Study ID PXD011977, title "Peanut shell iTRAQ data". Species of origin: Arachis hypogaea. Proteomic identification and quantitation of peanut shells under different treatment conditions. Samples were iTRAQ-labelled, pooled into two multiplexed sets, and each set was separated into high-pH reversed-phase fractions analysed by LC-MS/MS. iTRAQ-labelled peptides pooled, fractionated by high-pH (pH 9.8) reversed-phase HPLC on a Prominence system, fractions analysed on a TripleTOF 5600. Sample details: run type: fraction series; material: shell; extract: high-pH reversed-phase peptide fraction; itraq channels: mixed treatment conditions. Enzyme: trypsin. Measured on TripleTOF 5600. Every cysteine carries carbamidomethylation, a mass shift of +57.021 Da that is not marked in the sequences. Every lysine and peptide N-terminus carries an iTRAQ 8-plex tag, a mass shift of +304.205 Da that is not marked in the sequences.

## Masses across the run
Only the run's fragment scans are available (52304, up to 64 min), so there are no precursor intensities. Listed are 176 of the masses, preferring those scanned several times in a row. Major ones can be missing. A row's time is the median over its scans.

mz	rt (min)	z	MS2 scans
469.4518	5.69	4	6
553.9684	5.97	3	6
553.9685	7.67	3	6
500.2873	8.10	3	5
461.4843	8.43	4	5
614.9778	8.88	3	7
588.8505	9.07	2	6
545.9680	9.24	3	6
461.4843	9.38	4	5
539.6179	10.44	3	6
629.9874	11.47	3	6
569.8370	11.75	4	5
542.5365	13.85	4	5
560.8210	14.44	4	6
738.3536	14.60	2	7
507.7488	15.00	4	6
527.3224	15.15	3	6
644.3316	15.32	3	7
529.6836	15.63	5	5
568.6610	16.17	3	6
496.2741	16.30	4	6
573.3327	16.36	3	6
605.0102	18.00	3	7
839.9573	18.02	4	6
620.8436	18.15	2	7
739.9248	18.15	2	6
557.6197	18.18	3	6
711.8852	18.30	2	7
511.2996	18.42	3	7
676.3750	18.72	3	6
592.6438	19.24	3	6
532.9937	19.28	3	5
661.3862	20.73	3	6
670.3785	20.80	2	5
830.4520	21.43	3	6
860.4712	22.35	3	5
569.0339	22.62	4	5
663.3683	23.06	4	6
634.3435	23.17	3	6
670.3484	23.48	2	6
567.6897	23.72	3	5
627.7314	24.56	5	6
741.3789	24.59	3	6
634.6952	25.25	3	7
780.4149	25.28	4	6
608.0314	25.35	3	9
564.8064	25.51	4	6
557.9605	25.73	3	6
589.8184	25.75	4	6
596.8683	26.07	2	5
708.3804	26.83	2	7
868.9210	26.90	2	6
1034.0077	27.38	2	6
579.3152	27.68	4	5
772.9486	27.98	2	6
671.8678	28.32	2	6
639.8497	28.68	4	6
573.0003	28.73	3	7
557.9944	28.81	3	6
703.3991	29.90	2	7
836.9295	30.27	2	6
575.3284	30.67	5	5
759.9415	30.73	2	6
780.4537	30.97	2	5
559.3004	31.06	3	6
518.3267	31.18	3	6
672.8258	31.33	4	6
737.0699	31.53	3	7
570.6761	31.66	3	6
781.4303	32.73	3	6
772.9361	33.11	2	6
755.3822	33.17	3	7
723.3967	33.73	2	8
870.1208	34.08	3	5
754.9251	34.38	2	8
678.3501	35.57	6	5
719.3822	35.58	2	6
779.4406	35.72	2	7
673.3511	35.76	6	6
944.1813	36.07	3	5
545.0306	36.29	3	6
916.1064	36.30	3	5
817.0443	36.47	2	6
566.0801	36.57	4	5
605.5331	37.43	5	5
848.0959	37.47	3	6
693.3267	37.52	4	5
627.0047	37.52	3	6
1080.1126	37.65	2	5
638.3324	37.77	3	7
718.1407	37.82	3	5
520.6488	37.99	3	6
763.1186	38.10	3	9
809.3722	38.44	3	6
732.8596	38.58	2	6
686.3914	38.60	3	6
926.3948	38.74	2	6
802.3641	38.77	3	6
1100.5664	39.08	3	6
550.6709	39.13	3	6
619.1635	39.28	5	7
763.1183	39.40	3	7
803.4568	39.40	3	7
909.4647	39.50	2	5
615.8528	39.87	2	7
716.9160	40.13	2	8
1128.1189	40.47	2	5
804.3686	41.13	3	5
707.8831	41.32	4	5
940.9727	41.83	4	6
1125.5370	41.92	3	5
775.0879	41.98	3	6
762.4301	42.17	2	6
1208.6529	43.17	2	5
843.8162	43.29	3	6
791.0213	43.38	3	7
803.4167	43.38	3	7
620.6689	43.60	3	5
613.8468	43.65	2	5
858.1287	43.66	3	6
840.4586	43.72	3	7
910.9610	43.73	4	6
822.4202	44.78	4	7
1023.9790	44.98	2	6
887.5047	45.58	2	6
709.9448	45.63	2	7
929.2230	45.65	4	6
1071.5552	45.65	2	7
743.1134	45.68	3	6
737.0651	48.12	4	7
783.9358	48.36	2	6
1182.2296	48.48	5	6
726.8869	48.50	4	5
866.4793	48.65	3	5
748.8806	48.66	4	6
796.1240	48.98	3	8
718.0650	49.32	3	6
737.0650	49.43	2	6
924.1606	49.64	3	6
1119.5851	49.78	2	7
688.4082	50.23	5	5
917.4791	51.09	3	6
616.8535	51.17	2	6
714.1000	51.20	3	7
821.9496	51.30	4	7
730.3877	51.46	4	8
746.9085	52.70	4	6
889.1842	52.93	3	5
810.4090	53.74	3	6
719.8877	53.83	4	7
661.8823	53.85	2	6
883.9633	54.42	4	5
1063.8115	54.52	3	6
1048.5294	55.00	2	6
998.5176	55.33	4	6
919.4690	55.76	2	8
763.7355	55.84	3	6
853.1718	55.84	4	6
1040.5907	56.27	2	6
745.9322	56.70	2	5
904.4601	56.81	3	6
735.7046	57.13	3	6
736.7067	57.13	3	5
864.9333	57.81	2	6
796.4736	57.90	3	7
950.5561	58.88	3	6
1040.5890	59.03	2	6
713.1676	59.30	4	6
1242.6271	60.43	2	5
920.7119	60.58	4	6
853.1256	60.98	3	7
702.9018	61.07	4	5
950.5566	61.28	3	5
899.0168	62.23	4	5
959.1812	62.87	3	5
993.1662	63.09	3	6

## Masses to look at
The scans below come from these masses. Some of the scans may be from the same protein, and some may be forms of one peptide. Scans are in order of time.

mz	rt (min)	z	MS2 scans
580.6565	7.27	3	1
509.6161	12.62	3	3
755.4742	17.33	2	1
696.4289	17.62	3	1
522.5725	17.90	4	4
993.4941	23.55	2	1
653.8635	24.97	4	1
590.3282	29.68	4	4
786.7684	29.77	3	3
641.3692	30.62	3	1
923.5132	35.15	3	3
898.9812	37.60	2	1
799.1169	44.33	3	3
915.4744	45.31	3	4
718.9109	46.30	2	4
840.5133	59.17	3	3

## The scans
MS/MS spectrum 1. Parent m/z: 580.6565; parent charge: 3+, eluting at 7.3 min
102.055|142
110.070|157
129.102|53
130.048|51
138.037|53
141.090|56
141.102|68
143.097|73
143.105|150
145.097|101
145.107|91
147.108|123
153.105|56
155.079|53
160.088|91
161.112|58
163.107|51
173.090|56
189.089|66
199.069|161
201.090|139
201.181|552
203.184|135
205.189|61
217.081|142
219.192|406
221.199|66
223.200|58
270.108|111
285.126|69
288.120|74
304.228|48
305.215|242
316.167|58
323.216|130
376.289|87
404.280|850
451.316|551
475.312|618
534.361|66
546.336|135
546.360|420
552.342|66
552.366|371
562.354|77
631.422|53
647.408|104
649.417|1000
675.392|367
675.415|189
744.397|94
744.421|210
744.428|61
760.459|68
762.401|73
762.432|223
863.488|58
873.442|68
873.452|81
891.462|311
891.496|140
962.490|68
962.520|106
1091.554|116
Peak labels: y1 451.316; y2 552.366; y3 649.417; b1 404.280; b2 475.312; b3 546.360; b4 675.392; b5 762.432; b6 891.462; b7 962.520; b8 1091.554; y2-H2O 534.361; y4-H2O 760.459; b5-H2O 744.421; b6-H2O 873.452; a1 376.289; internal ES-CO 189.089; internal ES-H2O 199.069; internal ES 217.081; internal AES-H2O 270.108; internal AES 288.120; imm E 102.055; whole tag 305.215
Interpretation: VAAESEAEPTK [99%]
From: Proton pump-interactor (Ahy_A10g046850, A0A445B0V3)

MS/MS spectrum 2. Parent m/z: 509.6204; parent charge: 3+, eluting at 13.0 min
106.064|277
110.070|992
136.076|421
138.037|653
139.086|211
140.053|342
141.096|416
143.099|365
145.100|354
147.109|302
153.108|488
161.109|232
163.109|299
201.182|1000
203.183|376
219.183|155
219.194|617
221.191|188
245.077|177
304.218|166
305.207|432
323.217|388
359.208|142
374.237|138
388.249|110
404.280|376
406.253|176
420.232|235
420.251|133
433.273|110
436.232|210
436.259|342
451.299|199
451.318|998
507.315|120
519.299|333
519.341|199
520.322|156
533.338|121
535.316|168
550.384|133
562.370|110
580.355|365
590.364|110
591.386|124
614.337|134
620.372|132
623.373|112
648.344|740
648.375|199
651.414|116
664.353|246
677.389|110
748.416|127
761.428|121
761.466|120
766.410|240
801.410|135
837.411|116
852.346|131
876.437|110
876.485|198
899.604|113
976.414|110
Peak labels: y1 451.318; y2 580.355; y4 766.410; b1 404.280; b2 519.299; b3 648.344; b4 761.428; b5 876.437; y4-H2O 748.416; whole tag 305.207
Interpretation: VDEIDAEK [99%]
From: Bet v I/Major latex protein domain-containing protein (Ahy_B04g070186, A0A444ZFJ7)

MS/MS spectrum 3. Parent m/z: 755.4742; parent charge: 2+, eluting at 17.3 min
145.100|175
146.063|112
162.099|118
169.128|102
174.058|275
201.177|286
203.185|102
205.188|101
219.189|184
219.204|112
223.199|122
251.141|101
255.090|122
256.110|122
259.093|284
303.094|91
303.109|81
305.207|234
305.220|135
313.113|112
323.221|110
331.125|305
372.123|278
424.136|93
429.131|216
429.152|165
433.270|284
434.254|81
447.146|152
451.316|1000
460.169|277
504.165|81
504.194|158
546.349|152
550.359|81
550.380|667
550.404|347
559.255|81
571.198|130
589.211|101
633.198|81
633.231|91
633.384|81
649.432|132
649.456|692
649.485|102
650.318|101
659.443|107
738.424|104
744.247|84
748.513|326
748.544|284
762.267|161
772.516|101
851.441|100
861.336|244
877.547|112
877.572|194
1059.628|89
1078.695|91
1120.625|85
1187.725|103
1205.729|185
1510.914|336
Peak labels: y1 451.316; y4 738.424; b1 433.270; b2 546.349; b3 659.443; b4 772.516; b7 1059.628; y3-H2O 633.384
Interpretation: QLILSAEK [35%]
From: Protein PHOTOPERIOD-INDEPENDENT EARLY FLOWERING (Ahy_A09g046481, A0A445BQ23), if the peptide is right

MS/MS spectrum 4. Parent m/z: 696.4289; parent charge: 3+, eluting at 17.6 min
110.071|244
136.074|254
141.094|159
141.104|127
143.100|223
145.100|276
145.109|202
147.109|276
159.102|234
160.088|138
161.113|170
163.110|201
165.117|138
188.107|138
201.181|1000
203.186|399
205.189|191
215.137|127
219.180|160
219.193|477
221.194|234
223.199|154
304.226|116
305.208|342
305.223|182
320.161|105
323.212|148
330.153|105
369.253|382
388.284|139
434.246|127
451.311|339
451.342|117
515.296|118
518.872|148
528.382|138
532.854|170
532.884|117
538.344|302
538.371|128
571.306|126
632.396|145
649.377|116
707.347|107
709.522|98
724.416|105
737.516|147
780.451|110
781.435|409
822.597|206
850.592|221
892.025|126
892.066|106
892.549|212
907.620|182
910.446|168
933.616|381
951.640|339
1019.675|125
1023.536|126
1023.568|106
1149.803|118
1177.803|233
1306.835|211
Peak labels: y1 451.311; y2 538.344; y4 724.416; y5 781.435; y7 1023.568; b1 737.516; b1^2+ 369.253; b2 850.592; b3 951.640; b5 1177.803; b6 1306.835; y3-H2O 649.377; b3-H2O 933.616; a1 709.522; a2 822.597
Interpretation: KLTILEGGESK [50%]; KITILEGGESK [50%]
These differ only by I and L, which have the same mass.
From: Bet v I/Major latex protein domain-containing protein (Ahy_B04g070186, A0A444ZFJ7)

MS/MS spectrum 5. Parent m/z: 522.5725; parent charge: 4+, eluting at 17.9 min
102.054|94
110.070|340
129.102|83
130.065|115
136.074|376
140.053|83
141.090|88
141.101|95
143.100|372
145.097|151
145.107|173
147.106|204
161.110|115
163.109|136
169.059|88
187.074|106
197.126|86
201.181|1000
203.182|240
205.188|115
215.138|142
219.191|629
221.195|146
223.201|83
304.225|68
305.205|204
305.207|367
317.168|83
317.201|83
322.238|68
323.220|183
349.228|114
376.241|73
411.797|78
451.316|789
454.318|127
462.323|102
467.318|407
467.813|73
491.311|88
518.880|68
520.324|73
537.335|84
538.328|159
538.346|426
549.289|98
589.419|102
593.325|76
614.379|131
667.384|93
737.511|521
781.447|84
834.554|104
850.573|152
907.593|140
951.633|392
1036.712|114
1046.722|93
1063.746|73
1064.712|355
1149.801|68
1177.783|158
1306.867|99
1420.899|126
Peak labels: y1 451.316; y2 538.346; y3 667.384; y5 781.447; b1 737.511; b3 951.633; b4 1064.712; b5^2+ 589.419; b6 1306.867; b8 1420.899; b3-H2O^2+ 467.318; b3-NH3^2+ 467.813; b4-H2O 1046.722; imm E 102.054
Interpretation: KLTILEGGESK [50%]; KITILEGGESK [50%]
These differ only by I and L, which have the same mass.
From: Bet v I/Major latex protein domain-containing protein (Ahy_B04g070186, A0A444ZFJ7)

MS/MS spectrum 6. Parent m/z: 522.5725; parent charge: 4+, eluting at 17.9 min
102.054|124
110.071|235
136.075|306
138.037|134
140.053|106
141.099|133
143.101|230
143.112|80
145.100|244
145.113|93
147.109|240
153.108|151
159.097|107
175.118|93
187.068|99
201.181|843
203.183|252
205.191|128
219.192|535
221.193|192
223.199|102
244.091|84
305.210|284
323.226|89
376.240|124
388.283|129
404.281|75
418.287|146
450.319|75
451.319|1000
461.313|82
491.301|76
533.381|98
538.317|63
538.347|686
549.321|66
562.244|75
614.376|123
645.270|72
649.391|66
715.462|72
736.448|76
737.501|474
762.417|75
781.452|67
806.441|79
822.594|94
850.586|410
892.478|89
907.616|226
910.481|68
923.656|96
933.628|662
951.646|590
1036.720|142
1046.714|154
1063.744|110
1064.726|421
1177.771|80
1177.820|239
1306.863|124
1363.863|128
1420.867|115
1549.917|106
Peak labels: y1 451.319; y2 538.347; y6 910.481; b1 737.501; b2 850.586; b3 951.646; b4 1064.726; b5 1177.820; b6 1306.863; b7 1363.863; b9 1549.917; y3-H2O 649.391; y6-H2O 892.478; b3-H2O 933.628; b4-H2O 1046.714; a2 822.594; a3 923.656; internal EGG 244.091; imm E 102.054; whole tag 305.210
Interpretation: KLTILEGGESK [50%]; KITILEGGESK [50%]
These differ only by I and L, which have the same mass.
From: Bet v I/Major latex protein domain-containing protein (Ahy_B04g070186, A0A444ZFJ7)

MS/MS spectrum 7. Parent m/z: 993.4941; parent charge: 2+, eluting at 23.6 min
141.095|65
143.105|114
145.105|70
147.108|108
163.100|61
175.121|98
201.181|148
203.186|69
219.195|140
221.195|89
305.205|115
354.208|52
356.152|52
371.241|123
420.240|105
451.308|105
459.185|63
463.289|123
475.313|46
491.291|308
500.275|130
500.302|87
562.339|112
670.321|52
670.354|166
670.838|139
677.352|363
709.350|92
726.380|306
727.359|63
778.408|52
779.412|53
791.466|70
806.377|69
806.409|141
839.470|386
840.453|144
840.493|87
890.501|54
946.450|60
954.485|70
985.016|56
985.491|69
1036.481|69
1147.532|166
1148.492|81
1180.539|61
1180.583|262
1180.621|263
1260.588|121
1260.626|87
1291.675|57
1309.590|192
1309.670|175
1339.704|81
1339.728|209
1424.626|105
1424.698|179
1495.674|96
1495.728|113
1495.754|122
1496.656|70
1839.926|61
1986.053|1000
Peak labels: y1 175.121; y3 371.241; y4 500.275; y6 726.380; y7 839.470; y7^2+ 420.240; y8 954.485; y10 1180.583; y12 1424.626; y13 1495.674; b1 491.291; b2 562.339; b3 677.352; b4 806.409; b7 1147.532; b8 1260.588; y3-NH3 354.208; y6-NH3 709.350; a1 463.289; a4 778.408; a4 13C 779.412
Interpretation: WADEPEDIPEEPVR [99%]
From: a variant or close relative of Proton pump-interactor (Ahy_A10g046850, A0A445B0V3)

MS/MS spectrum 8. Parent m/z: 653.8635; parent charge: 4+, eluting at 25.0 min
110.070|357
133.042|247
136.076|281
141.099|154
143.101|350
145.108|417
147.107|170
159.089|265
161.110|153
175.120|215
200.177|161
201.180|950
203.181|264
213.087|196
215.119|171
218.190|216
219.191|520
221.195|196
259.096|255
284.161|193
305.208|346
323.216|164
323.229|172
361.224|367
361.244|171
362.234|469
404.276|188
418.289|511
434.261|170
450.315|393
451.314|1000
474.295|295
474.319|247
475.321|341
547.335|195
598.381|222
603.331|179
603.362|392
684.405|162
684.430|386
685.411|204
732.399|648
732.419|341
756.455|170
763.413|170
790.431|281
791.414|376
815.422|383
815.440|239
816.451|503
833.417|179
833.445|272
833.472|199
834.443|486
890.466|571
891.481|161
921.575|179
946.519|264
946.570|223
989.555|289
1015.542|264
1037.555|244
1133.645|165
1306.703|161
Peak labels: none
Interpretation: none found

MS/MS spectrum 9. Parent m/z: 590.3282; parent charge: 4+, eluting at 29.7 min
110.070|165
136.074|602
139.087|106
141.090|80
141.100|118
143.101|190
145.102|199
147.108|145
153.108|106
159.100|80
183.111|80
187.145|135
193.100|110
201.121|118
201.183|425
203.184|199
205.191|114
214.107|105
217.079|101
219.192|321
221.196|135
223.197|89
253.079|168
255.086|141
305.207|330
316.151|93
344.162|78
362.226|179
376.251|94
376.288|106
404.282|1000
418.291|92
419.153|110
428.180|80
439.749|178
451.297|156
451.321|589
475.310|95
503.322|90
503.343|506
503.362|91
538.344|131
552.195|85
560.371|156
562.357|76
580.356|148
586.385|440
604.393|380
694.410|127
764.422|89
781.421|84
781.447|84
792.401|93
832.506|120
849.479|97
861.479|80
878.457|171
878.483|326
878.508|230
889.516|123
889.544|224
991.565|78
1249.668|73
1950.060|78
Peak labels: y1 451.321; y2 580.356; y3 694.410; y4 781.447; y5 878.483; y5^2+ 439.749; y6 991.565; b1 404.282; b2 503.343; b3 604.393; b5 832.506; b6 889.516; y2-H2O 562.357; y4-NH3 764.422; y5-NH3 861.479; b3-H2O 586.385; a1 376.288; internal VT-H2O 183.111; internal VT 201.121; internal TD 217.079; internal TDV 316.151; imm Y 136.074
Interpretation: VVTIDGYTDVLPSNEK [99%]
From: Cysteine proteinase (Ahy_A07g034559, A0A445CC66)

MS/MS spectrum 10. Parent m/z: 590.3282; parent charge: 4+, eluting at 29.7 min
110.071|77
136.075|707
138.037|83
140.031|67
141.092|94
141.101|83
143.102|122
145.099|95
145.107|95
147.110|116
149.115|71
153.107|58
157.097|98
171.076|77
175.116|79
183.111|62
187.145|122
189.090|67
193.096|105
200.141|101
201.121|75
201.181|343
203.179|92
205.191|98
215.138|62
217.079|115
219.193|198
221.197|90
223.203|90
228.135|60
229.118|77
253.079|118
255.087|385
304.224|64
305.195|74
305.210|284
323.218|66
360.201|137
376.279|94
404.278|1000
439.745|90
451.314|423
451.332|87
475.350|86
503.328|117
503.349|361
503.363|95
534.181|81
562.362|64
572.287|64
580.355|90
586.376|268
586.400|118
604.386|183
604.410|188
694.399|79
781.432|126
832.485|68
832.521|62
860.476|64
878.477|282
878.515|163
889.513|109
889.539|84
The same precursor as scan 9 and at about the same time. Recurring here: that scan's b2, b3, y1, y2, y3, y4, y5 and y5^2+.
Peak labels: y1 451.314; y2 580.355; y3 694.399; y4 781.432; y5 878.477; y5^2+ 439.745; b1 404.278; b2 503.349; b3 604.386; b6 889.539; y5-H2O 860.476; b3-H2O 586.376; a1 376.279; a2 475.350; internal VT-H2O 183.111; internal VT 201.121; internal TI 215.138; internal TD 217.079; internal ID 229.118; imm Y 136.075; whole tag 305.210
Interpretation: VVTIDGYTDVLPSNEK [99%]
From: Cysteine proteinase (Ahy_A07g034559, A0A445CC66)

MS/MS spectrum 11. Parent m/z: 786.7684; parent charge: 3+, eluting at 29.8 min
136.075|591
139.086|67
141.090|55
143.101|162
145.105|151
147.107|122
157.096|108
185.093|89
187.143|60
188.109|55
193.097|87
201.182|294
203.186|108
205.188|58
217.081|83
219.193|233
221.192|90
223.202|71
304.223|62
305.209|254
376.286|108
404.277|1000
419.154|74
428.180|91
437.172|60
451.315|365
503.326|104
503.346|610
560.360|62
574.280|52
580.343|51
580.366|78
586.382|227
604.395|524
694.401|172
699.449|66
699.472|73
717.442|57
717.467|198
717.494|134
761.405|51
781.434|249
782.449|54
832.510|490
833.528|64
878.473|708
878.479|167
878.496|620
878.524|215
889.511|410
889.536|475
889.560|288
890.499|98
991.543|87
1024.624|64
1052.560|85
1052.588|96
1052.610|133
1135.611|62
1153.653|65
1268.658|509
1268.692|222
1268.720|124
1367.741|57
The same neutral mass as scan 9, at another charge and at about the same time. Shared peaks include that scan's b3, b5, b6, y1, y2, y3, y4 and y5.
Peak labels: y1 451.315; y2 580.366; y3 694.401; y4 781.434; y5 878.496; b1 404.277; b2 503.346; b3 604.395; b4 717.494; b5 832.510; b6 889.536; b7 1052.588; b8 1153.653; b9 1268.658; b10 1367.741; b3-H2O 586.382; b4-H2O 699.472; b8-H2O 1135.611; a1 376.286; internal PS-CO 157.096; internal PS 185.093; internal TD 217.081; imm Y 136.075; whole tag 305.209
Interpretation: VVTIDGYTDVLPSNEK [99%]
From: Cysteine proteinase (Ahy_A07g034559, A0A445CC66)

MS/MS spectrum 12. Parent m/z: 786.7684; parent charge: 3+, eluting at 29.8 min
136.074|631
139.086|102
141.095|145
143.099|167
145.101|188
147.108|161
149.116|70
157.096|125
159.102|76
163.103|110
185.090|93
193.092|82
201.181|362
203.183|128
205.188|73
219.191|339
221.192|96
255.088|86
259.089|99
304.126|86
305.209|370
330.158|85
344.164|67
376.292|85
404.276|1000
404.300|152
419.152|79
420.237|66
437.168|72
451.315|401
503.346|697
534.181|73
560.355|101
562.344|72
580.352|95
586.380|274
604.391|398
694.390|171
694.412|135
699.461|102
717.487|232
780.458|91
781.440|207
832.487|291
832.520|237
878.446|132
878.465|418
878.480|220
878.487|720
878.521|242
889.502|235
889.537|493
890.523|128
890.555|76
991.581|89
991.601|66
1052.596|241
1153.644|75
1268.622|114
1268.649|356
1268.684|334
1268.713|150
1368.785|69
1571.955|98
The same precursor as scan 11 and at about the same time. The peaks in common include that scan's b7, b8, b9, y1, y2, y3, y4 and y5.
Peak labels: y1 451.315; y2 580.352; y3 694.412; y4 781.440; y5 878.487; y6 991.581; b1 404.276; b2 503.346; b3 604.391; b4 717.487; b5 832.520; b6 889.537; b7 1052.596; b8 1153.644; b9 1268.684; y2-H2O 562.344; b3-H2O 586.380; b4-H2O 699.461; a1 376.292; internal DGYT 437.168; imm Y 136.074
Interpretation: VVTIDGYTDVLPSNEK [99%]
From: Cysteine proteinase (Ahy_A07g034559, A0A445CC66)

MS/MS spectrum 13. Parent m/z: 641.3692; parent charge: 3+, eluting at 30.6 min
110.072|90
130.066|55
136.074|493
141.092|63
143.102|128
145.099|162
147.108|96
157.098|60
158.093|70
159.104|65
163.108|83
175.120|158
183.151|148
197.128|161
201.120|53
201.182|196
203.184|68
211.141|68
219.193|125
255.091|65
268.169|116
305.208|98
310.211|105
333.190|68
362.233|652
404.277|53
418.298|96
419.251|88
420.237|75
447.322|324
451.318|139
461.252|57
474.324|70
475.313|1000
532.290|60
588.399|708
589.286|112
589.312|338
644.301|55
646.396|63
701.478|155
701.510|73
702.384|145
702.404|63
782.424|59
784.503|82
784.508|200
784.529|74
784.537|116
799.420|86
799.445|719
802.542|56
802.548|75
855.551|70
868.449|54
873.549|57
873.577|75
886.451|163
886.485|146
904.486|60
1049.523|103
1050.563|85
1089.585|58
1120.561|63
Peak labels: y1 175.120; y3 333.190; y4 461.252; y5 532.290; y6 589.312; y7 702.384; y8 799.445; y9 886.485; y10 1049.523; y11 1120.561; b1 362.233; b2 475.313; b3 588.399; b4 701.478; b5 802.542; b6 873.577; y1-NH3 158.093; y8-NH3 782.424; y9-H2O 868.449; b5-H2O 784.529; b6-H2O 855.551; a2 447.322; imm Y 136.074
Interpretation: GIIITAYSPLGAQGTR [99%]
From: NADP-dependent oxidoreductase domain-containing protein (Ahy_B07g088906, A0A444YFT9)

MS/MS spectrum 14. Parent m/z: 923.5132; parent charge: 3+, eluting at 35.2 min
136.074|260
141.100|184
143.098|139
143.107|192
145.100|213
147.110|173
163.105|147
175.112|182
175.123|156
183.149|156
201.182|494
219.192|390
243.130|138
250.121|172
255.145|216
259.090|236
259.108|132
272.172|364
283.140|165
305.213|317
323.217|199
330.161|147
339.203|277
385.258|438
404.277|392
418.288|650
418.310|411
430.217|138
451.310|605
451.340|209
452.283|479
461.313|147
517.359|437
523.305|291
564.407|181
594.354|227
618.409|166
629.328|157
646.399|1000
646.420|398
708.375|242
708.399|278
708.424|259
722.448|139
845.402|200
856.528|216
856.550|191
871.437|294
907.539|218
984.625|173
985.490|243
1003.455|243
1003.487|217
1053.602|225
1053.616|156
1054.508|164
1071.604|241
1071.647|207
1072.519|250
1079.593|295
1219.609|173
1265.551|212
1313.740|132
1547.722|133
Peak labels: y1 451.310; y2 564.407; y4 722.448; y7 907.539; y9 1079.593; y18^3+ 708.375; b1 418.288; b2 517.359; b3 646.399; b5 856.550; b7 1071.647; b9 1313.740; b7-H2O 1053.616; a3 618.409; internal SIE 330.161
Interpretation: IVEPIQSIEFTQGDGGAGTIK [90%]
From: Bet v I/Major latex protein domain-containing protein (Ahy_B04g070186, A0A444ZFJ7)

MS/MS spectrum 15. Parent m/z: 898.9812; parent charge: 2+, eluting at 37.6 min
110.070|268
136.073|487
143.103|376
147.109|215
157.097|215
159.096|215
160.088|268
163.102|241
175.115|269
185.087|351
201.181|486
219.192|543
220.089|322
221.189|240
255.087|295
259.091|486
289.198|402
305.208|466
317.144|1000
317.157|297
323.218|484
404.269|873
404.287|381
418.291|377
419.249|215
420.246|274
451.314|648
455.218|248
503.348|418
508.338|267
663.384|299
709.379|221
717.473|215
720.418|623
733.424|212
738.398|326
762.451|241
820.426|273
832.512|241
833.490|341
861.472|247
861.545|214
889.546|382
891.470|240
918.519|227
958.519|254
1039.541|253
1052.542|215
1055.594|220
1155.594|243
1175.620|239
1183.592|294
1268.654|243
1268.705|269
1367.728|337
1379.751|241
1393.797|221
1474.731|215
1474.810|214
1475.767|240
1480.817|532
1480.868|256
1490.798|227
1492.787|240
Against scan 11, the neutral mass is about 561.34 Da lighter. Recurring here: scan 11's b1, b2, b5, b6, b9 and b10.
Peak labels: y2 220.089; y3 317.144; b1 404.287; b2 503.348; b4 717.473; b5 832.512; b6 889.546; b9 1268.654; b10 1367.728; b11 1480.817; imm Y 136.073
Interpretation: VVTIDGYTDVLPSN [99%]
From: Cysteine proteinase (Ahy_A07g034559, A0A445CC66)

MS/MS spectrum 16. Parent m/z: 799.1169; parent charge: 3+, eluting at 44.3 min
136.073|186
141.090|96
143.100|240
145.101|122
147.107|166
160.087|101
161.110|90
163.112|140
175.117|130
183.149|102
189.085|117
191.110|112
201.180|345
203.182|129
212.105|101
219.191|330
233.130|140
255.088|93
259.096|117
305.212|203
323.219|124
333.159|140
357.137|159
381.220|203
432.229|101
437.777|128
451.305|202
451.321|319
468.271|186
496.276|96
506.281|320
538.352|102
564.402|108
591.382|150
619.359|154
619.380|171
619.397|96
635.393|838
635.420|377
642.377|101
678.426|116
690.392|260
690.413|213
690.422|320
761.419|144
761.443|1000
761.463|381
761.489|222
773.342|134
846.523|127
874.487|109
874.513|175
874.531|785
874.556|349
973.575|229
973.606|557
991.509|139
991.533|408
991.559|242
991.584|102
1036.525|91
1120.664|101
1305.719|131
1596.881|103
Peak labels: y1 451.321; y2 538.352; y3 635.393; y7 991.533; y7^2+ 496.276; y12^2+ 761.419; b2 506.281; b3 619.380; b4 690.413; b5 761.443; b6 874.531; b7 973.606; b8 1120.664; a3 591.382; internal FAN 333.159; whole tag 305.212
Interpretation: SNLAALVFANVPSGDPSK [99%]
From: Uncharacterized protein (Ahy_Scaffold1g106888, A0A444WSZ1)

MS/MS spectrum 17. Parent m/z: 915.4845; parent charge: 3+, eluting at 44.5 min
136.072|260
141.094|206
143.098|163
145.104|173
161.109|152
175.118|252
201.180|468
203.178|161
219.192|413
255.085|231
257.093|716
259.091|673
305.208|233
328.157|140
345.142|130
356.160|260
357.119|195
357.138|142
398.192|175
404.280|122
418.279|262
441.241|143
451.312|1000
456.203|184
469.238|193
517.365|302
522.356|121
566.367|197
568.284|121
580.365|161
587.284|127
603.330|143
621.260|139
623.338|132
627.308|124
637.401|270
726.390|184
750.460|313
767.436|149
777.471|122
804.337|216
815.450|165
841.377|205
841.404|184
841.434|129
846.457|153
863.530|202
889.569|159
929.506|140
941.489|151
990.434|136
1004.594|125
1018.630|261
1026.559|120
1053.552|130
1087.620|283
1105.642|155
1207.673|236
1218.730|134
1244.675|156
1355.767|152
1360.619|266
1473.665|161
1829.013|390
Peak labels: y1 451.312; y4 841.404; y6 1053.552; b2 517.365; b6 889.569; b8 1105.642; b9 1218.730; b8-H2O 1087.620
Interpretation: IVTGTLESLSEQELVDCDK [90%]
From: Cysteine proteinase (Ahy_A07g034559, A0A445CC66)

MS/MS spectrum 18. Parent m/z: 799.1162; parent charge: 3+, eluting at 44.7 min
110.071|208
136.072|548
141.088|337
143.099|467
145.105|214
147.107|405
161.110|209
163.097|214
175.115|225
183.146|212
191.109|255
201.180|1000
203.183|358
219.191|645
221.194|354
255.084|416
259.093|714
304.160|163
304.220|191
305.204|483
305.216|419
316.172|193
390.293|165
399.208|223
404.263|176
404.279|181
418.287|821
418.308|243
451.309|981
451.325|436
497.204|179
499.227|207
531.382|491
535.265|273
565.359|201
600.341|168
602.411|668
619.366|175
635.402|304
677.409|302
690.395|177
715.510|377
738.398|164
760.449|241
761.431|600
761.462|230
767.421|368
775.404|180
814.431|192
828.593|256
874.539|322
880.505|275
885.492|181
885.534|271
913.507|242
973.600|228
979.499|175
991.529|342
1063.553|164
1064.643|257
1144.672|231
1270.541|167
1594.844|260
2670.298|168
Same precursor as scan 16 and at about the same time. Shared peaks include scan 16's b3, b5, b6, b7, y1, y3 and y7.
Peak labels: y1 451.325; y3 635.402; y7 991.529; b3 619.366; b5 761.431; b6 874.539; b7 973.600
Interpretation: SNLAALVFANVPSGDPSK [90%]
From: Uncharacterized protein (Ahy_Scaffold1g106888, A0A444WSZ1)

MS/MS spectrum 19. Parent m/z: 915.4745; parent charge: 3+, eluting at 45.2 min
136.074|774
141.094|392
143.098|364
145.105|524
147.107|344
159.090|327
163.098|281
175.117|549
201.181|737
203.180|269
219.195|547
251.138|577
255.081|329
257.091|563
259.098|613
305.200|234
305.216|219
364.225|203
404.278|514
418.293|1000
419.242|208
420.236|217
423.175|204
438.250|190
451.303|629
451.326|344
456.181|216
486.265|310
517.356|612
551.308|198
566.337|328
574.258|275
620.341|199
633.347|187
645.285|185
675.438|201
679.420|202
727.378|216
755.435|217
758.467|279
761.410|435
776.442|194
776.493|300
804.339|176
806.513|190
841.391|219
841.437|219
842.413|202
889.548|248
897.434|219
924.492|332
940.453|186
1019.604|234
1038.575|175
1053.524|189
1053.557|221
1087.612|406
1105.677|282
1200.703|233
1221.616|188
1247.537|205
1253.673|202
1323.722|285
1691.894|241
Same precursor as scan 17. Shared peaks include that scan's b2, y4 and y6.
Peak labels: y1 451.326; y2 566.337; y4 841.391; y5 940.453; y6 1053.557; b1 418.293; b2 517.356; b4 675.438; b5 776.493; b6 889.548; b13 1691.894; b5-H2O 758.467; b8-H2O 1087.612; b9-H2O 1200.703
Interpretation: IVTGTLESLSEQELVDCDK [90%]
From: Cysteine proteinase (Ahy_A07g034559, A0A445CC66)

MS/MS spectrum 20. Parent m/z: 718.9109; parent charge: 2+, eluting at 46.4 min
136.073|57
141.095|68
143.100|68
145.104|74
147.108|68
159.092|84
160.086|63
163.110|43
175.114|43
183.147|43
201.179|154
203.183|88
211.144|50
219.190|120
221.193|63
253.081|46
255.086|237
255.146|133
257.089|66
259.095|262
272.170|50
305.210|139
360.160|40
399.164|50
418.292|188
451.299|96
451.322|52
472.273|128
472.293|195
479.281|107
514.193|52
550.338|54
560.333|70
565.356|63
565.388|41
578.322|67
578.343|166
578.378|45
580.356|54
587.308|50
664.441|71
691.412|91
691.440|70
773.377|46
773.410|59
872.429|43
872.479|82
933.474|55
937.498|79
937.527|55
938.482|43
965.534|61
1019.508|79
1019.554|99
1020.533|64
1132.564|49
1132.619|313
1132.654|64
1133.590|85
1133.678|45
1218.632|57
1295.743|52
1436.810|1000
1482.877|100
Peak labels: y2 272.170; y4 472.293; y5 587.308; y6 773.377; y7 872.479; y8 1019.508; b1 418.292; b2 565.356; b3 664.441; b5 965.534; y2-NH3 255.146; p 1436.810; imm W 159.092; whole tag 305.210
Interpretation: LFVWDSLPR [99%]
From: Protein PHOTOPERIOD-INDEPENDENT EARLY FLOWERING (Ahy_A09g046481, A0A445BQ23)

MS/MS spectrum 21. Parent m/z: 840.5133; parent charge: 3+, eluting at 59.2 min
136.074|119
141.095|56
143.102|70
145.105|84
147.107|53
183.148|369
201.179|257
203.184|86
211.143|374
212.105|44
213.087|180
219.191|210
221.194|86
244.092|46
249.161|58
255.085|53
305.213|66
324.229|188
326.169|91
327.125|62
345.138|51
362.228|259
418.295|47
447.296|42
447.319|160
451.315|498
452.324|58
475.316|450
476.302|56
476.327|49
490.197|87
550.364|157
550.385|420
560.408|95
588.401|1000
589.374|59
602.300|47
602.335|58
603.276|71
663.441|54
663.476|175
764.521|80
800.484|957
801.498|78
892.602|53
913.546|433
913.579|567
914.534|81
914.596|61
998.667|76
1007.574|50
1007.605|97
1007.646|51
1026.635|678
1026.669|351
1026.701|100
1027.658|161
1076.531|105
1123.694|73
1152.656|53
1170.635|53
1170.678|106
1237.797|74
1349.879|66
Peak labels: y1 451.315; y2 550.385; y3 663.476; y4 764.521; y6 1007.605; y7 1170.678; b1 362.228; b2 475.316; b3 588.401; b5 800.484; b6 913.579; b7 1026.635; b8 1123.694; b10 1349.879; y7-H2O 1152.656; a2 447.319; a3 560.408; internal LP-CO 183.148; internal LP 211.143; internal PD 213.087; internal DQ 244.092; internal LLP 324.229; internal LPD 326.169; internal DQT 345.138; imm Y 136.074; whole tag 305.213
Interpretation: GLLPDLLPLLYDQTIVK [90%]; GLLPDLLPLIYDQTIVK [10%]
These differ only by I and L, which have the same mass.
From: Cullin-associated NEDD8-dissociated protein 1 (Ahy_A01g000611, A0A445EL13)

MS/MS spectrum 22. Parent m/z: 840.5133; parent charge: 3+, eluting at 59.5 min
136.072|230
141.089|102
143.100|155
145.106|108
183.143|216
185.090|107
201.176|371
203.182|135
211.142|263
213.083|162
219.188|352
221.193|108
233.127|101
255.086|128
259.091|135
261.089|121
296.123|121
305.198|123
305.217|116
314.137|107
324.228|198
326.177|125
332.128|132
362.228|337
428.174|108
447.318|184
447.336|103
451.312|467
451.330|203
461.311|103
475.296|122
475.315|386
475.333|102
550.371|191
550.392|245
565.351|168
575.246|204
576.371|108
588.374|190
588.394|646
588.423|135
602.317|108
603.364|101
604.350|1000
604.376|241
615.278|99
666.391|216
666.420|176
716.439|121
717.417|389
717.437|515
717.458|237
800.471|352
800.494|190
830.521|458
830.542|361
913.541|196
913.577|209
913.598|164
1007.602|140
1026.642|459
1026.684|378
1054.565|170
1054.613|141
Same precursor as scan 21 and at about the same time. Recurring here: that scan's b2, b3, b5, b6, b7, y1, y2 and y6.
Peak labels: y1 451.312; y2 550.392; y6 1007.602; b1 362.228; b2 475.315; b3 588.394; b5 800.471; b6 913.577; b7 1026.642; a2 447.318; internal LLP 324.228; internal PLLYD 602.317; imm Y 136.072
Interpretation: GLLPDLLPLLYDQTIVK [90%]; GLLPDLLPLIYDQTIVK [10%]
These differ only by I and L, which have the same mass.
From: Cullin-associated NEDD8-dissociated protein 1 (Ahy_A01g000611, A0A445EL13)

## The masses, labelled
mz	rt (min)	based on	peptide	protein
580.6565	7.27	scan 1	VAAESEAEPTK	Proton pump-interactor (A0A445B0V3)
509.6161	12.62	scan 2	VDEIDAEK	Bet v I/Major latex protein domain-containing protein (A0A444ZFJ7)
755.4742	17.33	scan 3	QLILSAEK (only a guess)	Protein PHOTOPERIOD-INDEPENDENT EARLY FLOWERING (A0A445BQ23), if the peptide is right
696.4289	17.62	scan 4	KLTILEGGESK (I or L uncertain)	Bet v I/Major latex protein domain-containing protein (A0A444ZFJ7)
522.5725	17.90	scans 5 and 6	KLTILEGGESK (I or L uncertain)	Bet v I/Major latex protein domain-containing protein (A0A444ZFJ7)
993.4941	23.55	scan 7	WADEPEDIPEEPVR	a variant or close relative of Proton pump-interactor (A0A445B0V3)
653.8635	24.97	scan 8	unknown	-
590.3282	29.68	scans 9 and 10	VVTIDGYTDVLPSNEK	Cysteine proteinase (A0A445CC66)
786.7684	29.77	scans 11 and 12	VVTIDGYTDVLPSNEK	Cysteine proteinase (A0A445CC66)
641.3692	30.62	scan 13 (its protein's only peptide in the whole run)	GIIITAYSPLGAQGTR	NADP-dependent oxidoreductase domain-containing protein (A0A444YFT9) (rests on one peptide)
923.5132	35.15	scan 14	IVEPIQSIEFTQGDGGAGTIK	Bet v I/Major latex protein domain-containing protein (A0A444ZFJ7)
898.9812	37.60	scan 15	VVTIDGYTDVLPSN	Cysteine proteinase (A0A445CC66)
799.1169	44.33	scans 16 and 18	SNLAALVFANVPSGDPSK	Uncharacterized protein (A0A444WSZ1)
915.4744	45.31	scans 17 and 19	IVTGTLESLSEQELVDCDK	Cysteine proteinase (A0A445CC66)
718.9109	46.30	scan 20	LFVWDSLPR	Protein PHOTOPERIOD-INDEPENDENT EARLY FLOWERING (A0A445BQ23)
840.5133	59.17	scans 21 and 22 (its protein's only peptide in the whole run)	GLLPDLLPLLYDQTIVK	Cullin-associated NEDD8-dissociated protein 1 (A0A445EL13) (rests on one peptide)

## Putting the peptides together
- Scans 1 and 7: 2 peptides of Proton pump-interactor (Ahy_A10g046850, A0A445B0V3) or of its close relatives.
- Scans 2, 4, 5, 6 and 14: 3 peptides of Bet v I/Major latex protein domain-containing protein (Ahy_B04g070186, A0A444ZFJ7). These scans cover residues 34-65 and 71-78 of its 157 residues.
- Scans 9, 10, 11, 12, 15, 17 and 19: 3 peptides of Cysteine proteinase (Ahy_A07g034559, A0A445CC66). These scans cover residues 177-195 and 243-258 of its 454 residues.